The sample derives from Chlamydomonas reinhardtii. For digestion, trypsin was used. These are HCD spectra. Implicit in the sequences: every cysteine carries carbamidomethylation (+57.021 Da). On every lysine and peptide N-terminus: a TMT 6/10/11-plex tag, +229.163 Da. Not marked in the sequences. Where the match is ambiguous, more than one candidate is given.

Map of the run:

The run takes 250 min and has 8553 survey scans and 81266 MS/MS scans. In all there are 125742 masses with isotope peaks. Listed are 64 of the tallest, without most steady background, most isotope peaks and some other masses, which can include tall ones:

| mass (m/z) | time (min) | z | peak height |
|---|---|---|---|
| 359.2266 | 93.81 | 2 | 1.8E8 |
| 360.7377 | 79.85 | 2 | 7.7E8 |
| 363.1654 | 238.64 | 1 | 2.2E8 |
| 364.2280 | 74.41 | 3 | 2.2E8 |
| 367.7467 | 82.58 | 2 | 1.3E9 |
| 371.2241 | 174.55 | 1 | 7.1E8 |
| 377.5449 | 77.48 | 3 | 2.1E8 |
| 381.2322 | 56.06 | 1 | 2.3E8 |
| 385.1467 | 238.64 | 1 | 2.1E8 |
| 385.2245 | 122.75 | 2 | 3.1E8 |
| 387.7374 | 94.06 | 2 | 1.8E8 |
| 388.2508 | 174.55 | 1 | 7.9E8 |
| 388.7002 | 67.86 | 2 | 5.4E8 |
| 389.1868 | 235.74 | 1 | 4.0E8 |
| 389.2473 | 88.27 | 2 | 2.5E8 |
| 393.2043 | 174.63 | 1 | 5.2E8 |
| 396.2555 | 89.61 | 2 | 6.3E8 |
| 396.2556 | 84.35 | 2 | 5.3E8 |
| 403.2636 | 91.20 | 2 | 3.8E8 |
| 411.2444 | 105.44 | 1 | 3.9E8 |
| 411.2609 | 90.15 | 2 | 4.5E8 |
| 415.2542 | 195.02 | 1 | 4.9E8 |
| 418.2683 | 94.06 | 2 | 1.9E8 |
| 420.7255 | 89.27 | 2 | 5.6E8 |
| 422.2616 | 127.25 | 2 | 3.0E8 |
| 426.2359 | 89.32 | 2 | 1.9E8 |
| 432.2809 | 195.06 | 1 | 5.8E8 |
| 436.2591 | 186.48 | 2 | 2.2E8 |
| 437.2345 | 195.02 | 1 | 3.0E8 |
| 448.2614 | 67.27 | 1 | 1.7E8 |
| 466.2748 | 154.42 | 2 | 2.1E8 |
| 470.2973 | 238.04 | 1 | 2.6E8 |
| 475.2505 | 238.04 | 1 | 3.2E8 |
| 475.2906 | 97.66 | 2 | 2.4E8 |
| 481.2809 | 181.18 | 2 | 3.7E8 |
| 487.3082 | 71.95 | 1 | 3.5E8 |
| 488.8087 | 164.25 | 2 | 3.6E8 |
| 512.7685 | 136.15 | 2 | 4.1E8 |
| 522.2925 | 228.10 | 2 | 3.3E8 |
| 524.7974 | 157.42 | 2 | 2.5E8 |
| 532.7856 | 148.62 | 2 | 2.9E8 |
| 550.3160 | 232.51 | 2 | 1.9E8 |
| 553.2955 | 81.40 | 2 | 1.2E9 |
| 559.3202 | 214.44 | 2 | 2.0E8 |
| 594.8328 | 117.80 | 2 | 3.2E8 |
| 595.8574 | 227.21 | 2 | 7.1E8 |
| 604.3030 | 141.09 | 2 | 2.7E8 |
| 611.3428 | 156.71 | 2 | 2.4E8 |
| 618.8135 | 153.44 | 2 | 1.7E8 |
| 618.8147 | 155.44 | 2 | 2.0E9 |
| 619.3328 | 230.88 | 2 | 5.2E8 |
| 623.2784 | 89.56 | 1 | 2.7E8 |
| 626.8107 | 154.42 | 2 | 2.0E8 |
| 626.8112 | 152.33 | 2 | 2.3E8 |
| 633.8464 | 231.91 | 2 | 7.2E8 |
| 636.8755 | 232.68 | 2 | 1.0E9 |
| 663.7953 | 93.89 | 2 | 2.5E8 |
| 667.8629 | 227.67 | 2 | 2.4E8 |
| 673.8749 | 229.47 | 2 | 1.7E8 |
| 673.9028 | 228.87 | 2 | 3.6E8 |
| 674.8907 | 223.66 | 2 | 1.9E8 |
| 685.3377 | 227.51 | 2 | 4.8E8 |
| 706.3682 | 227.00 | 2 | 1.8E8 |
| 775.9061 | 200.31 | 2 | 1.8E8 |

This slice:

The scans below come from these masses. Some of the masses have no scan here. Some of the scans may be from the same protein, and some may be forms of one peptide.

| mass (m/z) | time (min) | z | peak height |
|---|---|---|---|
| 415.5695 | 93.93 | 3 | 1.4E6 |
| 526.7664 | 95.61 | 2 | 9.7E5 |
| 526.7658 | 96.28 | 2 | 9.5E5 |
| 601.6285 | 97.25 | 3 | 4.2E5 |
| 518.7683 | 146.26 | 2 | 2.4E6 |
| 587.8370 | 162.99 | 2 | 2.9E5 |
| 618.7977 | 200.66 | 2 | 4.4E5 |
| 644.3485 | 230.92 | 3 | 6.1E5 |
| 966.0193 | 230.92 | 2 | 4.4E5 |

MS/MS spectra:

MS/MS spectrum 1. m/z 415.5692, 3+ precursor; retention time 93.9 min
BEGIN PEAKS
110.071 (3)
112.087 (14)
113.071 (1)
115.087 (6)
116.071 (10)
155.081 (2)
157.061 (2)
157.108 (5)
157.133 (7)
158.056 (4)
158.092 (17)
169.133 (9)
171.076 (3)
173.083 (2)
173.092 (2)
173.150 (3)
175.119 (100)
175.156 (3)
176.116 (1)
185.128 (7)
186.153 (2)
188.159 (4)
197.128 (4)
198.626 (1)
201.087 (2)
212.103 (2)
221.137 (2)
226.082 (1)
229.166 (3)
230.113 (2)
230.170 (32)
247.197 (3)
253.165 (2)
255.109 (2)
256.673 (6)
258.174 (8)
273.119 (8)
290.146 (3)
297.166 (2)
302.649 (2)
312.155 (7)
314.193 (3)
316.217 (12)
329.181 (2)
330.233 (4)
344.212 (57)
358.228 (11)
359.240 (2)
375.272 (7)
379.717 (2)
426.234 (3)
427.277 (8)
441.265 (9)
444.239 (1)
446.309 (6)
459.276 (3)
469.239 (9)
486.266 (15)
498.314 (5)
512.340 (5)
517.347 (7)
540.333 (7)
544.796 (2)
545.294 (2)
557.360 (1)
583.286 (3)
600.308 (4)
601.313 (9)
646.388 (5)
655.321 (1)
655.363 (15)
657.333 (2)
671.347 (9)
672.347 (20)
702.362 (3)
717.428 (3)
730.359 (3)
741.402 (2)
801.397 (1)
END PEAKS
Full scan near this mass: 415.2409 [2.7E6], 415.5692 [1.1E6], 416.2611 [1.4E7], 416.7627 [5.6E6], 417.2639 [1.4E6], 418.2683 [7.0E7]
Ions assigned: {"175.119": "y1", "258.174": "y4++", "379.717": "y6++", "444.239": "y7++", "358.228": "b1", "601.313": "b3", "730.359": "b4", "801.397": "b5", "157.108": "y1-H2O", "158.092": "y1-NH3", "314.193": "y2-NH3", "427.277": "y3-NH3", "498.314": "y4-NH3", "741.402": "y6-NH3", "330.233": "a1", "459.276": "a2", "702.362": "a4", "112.087": "imm(R-NH3)", "230.170": "intact tag"}
Assignment: QENEALRR
Estimated probability: 85%
Protein: Uncharacterized protein (CHLRE_10g430700v5, A0A2K3D9U8)

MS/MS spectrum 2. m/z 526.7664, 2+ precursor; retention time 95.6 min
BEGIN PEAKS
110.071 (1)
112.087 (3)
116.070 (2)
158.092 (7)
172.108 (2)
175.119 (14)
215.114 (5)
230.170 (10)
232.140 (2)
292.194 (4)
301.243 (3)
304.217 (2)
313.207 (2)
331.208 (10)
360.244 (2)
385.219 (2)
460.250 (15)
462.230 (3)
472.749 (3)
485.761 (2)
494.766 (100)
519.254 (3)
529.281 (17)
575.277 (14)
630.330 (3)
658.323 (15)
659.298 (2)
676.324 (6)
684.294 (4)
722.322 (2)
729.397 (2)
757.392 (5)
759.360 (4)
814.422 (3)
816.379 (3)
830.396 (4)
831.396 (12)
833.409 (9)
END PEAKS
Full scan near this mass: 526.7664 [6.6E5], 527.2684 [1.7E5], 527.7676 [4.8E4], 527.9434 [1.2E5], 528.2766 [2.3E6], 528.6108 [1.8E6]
Ions assigned: {"175.119": "y1", "232.140": "y2", "331.208": "y3", "460.250": "y4", "575.277": "y5", "676.324": "y6", "722.322": "b4", "158.092": "y1-NH3", "215.114": "y2-NH3", "659.298": "y6-NH3", "529.281": "b3-CH4SO", "658.323": "b4-CH4SO", "757.392": "b5-CH4SO", "494.766": "precursor-CH4SO++", "112.087": "imm(R-NH3)", "230.170": "intact tag"}
Assignment: M(+15.99)TDEVGR
Estimated probability: 99%
Protein: Uncharacterized protein (CHLRE_10g430700v5, A0A2K3D9U8)

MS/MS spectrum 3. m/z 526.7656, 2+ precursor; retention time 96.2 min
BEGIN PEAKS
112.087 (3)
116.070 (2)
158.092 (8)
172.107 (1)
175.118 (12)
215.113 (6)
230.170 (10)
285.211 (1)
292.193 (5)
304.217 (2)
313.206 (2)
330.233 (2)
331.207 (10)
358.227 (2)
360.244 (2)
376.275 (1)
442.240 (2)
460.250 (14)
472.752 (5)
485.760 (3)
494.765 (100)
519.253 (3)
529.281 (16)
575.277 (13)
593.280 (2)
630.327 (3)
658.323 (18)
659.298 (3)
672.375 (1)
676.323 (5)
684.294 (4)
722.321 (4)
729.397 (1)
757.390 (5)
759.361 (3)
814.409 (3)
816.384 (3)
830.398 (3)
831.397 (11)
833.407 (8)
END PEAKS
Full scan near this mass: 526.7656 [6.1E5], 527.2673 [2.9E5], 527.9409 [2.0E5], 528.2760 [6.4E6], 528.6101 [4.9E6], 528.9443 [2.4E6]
The same precursor as scan 2. Recurring here: that scan's b4, y1, y3, y4, y5 and y6.
Ions assigned: {"175.118": "y1", "331.207": "y3", "460.250": "y4", "575.277": "y5", "676.323": "y6", "593.280": "b3", "722.321": "b4", "158.092": "y1-NH3", "215.113": "y2-NH3", "442.240": "y4-H2O", "659.298": "y6-NH3", "529.281": "b3-CH4SO", "658.323": "b4-CH4SO", "757.390": "b5-CH4SO", "814.409": "b6-CH4SO", "494.765": "precursor-CH4SO++", "112.087": "imm(R-NH3)", "230.170": "intact tag"}
Assignment: M(+15.99)TDEVGR
Estimated probability: 99%
Protein: Uncharacterized protein (CHLRE_10g430700v5, A0A2K3D9U8)

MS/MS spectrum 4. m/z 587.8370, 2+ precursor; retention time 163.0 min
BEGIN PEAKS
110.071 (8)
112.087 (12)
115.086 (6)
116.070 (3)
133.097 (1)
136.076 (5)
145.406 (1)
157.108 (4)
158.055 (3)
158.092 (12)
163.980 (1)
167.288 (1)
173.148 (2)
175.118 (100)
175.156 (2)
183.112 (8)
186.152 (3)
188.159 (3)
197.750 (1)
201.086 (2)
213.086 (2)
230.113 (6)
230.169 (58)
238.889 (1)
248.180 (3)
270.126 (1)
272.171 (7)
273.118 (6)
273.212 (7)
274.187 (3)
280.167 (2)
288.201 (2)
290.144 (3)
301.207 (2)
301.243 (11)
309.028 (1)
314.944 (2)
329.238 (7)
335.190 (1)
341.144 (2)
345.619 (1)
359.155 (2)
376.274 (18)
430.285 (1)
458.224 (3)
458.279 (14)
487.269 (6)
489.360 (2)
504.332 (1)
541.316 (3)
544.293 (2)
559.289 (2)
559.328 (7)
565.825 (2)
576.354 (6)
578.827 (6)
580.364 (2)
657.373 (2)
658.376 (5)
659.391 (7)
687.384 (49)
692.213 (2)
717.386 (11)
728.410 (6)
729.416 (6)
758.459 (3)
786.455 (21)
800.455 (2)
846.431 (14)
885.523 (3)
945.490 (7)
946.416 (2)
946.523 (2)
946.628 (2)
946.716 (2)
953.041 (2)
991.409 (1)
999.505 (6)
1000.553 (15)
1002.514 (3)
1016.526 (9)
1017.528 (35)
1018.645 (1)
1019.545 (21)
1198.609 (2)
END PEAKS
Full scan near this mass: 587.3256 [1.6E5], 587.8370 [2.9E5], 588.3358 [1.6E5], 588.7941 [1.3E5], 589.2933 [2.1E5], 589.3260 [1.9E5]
Ions assigned: {"175.118": "y1", "290.144": "y2", "717.386": "y6", "846.431": "y7", "329.238": "b1", "458.279": "b2", "559.328": "b3", "687.384": "b4", "786.455": "b5", "885.523": "b6", "1000.553": "b7", "157.108": "y1-H2O", "158.092": "y1-NH3", "273.118": "y2-NH3", "541.316": "b3-H2O", "301.243": "a1", "430.285": "a2", "659.391": "a4", "758.459": "a5", "578.827": "precursor-H2O++", "230.113": "TQ internal", "341.144": "ETQ-H2O internal", "359.155": "ETQ internal", "458.224": "ETQV internal", "112.087": "imm(R-NH3)", "230.169": "intact tag"}
Assignment: VETQVVDR
Estimated probability: 99%
Protein: Uncharacterized protein (CHLRE_10g430700v5, A0A2K3D9U8)

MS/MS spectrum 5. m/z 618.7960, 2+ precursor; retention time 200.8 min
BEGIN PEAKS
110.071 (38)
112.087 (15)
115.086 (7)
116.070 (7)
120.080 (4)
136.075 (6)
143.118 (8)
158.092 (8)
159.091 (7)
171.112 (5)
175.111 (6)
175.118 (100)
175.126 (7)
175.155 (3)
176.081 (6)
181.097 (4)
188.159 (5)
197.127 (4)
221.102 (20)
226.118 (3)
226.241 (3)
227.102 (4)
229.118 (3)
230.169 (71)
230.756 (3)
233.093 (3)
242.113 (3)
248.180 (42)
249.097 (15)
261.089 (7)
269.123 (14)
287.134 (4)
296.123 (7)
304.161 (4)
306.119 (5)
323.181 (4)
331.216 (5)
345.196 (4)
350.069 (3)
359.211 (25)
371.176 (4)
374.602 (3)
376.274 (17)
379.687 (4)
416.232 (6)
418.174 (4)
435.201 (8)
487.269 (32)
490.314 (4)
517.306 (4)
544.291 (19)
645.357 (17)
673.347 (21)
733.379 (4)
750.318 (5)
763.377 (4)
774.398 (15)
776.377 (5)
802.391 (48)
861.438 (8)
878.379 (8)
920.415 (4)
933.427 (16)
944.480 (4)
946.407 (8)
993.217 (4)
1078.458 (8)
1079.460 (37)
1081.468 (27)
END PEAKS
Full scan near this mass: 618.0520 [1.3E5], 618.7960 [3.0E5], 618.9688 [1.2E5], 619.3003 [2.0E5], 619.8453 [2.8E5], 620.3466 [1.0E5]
Ions assigned: {"175.118": "y1", "304.161": "y2", "435.201": "y3", "750.318": "y5", "878.379": "y6", "359.211": "b1", "487.269": "b2", "673.347": "b3", "802.391": "b4", "933.427": "b5", "158.092": "y1-NH3", "287.134": "y2-NH3", "418.174": "y3-NH3", "331.216": "a1", "645.357": "a3", "774.398": "a4", "112.087": "imm(R-NH3)", "159.091": "imm(W)", "230.169": "intact tag"}
Assignment: EQWEMER
Estimated probability: 99%
Protein: Uncharacterized protein (CHLRE_10g430700v5, A0A2K3D9U8)

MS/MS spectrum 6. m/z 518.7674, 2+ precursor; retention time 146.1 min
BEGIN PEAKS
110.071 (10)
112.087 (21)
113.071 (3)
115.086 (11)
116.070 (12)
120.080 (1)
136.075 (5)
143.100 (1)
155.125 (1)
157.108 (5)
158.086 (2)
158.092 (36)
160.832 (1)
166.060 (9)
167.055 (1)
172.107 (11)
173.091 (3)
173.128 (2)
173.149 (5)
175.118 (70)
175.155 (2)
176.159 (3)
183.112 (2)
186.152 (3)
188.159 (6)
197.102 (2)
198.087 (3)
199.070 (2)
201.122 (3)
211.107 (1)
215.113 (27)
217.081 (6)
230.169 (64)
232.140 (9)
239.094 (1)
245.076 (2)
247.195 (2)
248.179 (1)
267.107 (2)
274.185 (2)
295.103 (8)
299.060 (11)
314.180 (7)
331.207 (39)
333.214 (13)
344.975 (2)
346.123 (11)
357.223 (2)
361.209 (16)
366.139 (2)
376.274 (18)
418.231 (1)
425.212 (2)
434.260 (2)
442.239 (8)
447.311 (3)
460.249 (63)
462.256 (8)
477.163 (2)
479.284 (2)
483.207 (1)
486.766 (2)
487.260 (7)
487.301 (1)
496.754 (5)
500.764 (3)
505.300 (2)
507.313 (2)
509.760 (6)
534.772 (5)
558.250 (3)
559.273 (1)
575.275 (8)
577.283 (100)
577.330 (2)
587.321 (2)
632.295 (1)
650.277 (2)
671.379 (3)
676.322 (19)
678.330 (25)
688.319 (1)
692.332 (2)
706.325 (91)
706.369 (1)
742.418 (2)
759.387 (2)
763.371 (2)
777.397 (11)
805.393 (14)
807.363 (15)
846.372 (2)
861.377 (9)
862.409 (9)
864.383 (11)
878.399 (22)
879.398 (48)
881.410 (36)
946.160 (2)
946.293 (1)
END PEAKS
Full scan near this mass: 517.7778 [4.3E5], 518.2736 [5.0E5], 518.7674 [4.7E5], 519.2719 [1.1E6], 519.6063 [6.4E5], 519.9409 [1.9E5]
Relative to scan 3, the neutral mass is about 16.00 Da lighter. Recurring here: that scan's y1, y3, y4, y5 and y6. Moved by the same mass: that scan's b3 to 577.283, b4 to 706.325.
Ions assigned: {"175.118": "y1", "232.140": "y2", "331.207": "y3", "460.249": "y4", "575.275": "y5", "676.322": "y6", "361.209": "b1", "462.256": "b2", "577.283": "b3", "706.325": "b4", "805.393": "b5", "862.409": "b6", "157.108": "y1-H2O", "158.092": "y1-NH3", "215.113": "y2-NH3", "314.180": "y3-NH3", "442.239": "y4-H2O", "558.250": "y5-NH3", "559.273": "b3-H2O", "688.319": "b4-H2O", "333.214": "a1", "434.260": "a2", "678.330": "a4", "777.397": "a5", "509.760": "precursor-H2O++", "199.070": "TD-H2O internal", "217.081": "TD internal", "245.076": "DE internal", "346.123": "TDE internal", "112.087": "imm(R-NH3)", "230.169": "intact tag"}
Assignment: MTDEVGR
Estimated probability: 99%
Protein: Uncharacterized protein (CHLRE_10g430700v5, A0A2K3D9U8)

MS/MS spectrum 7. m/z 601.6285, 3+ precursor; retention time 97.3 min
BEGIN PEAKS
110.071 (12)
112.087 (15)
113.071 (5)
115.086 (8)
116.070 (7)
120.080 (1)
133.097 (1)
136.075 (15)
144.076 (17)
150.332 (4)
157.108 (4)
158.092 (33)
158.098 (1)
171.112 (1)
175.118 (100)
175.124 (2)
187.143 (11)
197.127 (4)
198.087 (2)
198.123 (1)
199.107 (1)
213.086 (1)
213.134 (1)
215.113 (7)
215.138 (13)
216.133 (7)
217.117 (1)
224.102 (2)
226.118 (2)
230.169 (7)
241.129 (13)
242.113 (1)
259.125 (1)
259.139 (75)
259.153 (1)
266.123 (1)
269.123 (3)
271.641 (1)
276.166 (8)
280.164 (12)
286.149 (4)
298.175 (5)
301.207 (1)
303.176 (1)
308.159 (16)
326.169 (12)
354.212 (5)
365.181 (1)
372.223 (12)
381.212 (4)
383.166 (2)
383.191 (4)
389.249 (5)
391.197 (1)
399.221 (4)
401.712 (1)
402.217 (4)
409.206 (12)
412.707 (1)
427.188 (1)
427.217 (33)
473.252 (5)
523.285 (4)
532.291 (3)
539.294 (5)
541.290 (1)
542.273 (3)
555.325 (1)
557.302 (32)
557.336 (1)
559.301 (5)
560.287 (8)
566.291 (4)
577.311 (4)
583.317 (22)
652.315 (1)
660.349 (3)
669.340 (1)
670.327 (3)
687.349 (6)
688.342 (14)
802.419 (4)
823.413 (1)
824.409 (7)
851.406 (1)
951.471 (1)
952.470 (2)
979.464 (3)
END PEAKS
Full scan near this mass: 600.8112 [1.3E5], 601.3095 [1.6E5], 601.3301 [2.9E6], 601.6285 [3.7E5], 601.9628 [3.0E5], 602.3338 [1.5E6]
Ions assigned: {"175.118": "y1", "303.176": "y2", "687.349": "y5", "824.409": "y6", "412.707": "y6++", "952.470": "y7", "402.217": "b2", "473.252": "b3", "560.287": "b4", "688.342": "b5", "851.406": "b6", "979.464": "b7", "157.108": "y1-H2O", "158.092": "y1-NH3", "286.149": "y2-NH3", "542.273": "b4-H2O", "670.327": "b5-H2O", "532.291": "a4", "660.349": "a5", "823.413": "a6", "951.471": "a7", "110.071": "imm(H)", "112.087": "imm(R-NH3)", "136.075": "imm(Y)", "230.169": "intact tag"}
Assignment: GDASQYQHQQQQR
Estimated probability: 99%
Protein: Uncharacterized protein (CHLRE_10g430700v5, A0A2K3D9U8)

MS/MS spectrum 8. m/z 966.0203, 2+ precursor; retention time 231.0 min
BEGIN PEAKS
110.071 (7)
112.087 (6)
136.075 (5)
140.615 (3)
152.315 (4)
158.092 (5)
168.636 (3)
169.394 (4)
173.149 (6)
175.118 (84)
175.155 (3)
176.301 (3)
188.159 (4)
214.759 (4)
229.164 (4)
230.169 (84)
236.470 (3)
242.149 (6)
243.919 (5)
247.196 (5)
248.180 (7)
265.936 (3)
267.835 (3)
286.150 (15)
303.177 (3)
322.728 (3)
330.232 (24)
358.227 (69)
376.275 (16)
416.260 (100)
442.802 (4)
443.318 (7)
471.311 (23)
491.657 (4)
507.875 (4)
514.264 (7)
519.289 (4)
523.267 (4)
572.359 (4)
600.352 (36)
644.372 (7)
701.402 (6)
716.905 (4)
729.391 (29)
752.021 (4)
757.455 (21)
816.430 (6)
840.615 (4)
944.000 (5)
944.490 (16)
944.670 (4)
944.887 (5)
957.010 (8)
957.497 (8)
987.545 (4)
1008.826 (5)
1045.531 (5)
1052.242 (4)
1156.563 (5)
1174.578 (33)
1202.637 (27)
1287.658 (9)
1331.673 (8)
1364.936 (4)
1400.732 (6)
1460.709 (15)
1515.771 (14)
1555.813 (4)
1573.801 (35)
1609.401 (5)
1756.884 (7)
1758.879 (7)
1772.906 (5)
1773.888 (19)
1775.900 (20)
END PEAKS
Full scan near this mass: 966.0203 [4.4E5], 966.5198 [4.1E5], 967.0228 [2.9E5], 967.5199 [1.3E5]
Ions assigned: {"175.118": "y1", "303.177": "y2", "416.260": "y3", "644.372": "y5", "757.455": "y6", "987.545": "y8", "1202.637": "y10", "1331.673": "y11", "1460.709": "y12", "1573.801": "y13", "358.227": "b1", "471.311": "b2", "600.352": "b3", "729.391": "b4", "816.430": "b5", "944.490": "b6", "1045.531": "b7", "1174.578": "b8", "1287.658": "b9", "1400.732": "b10", "1515.771": "b11", "158.092": "y1-NH3", "286.150": "y2-NH3", "514.264": "y4-NH3", "1156.563": "b8-H2O", "330.232": "a1", "443.318": "a2", "572.359": "a3", "701.402": "a4", "957.010": "precursor-H2O++", "957.497": "precursor-NH3++", "242.149": "LQ internal", "112.087": "imm(R-NH3)", "230.169": "intact tag"}
Assignment: QLEESQTEILDLQR
Estimated probability: 99%
Protein: Uncharacterized protein (CHLRE_10g430700v5, A0A2K3D9U8)

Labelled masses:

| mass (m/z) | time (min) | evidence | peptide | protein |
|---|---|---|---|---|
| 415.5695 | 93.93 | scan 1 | QENEALRR | Uncharacterized protein (A0A2K3D9U8) |
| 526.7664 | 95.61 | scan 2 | M(+15.99)TDEVGR | Uncharacterized protein (A0A2K3D9U8) |
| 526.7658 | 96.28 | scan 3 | M(+15.99)TDEVGR | Uncharacterized protein (A0A2K3D9U8) |
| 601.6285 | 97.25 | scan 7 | GDASQYQHQQQQR | Uncharacterized protein (A0A2K3D9U8) |
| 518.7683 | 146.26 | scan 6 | MTDEVGR | Uncharacterized protein (A0A2K3D9U8) |
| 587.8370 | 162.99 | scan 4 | VETQVVDR | Uncharacterized protein (A0A2K3D9U8) |
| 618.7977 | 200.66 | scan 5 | EQWEMER | Uncharacterized protein (A0A2K3D9U8) |
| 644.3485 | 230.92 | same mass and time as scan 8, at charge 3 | QLEESQTEILDLQR | Uncharacterized protein (A0A2K3D9U8) |
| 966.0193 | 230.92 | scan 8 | QLEESQTEILDLQR | Uncharacterized protein (A0A2K3D9U8) |

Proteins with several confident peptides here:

- Scans 1, 2, 3, 4, 5, 6, 7 and 8: 6 peptides of Uncharacterized protein (CHLRE_10g430700v5, A0A2K3D9U8). These scans cover residues 2349-2356, 2445-2451, 2458-2471, 2659-2665, 2769-2776 and 3033-3045 of its 3085 residues.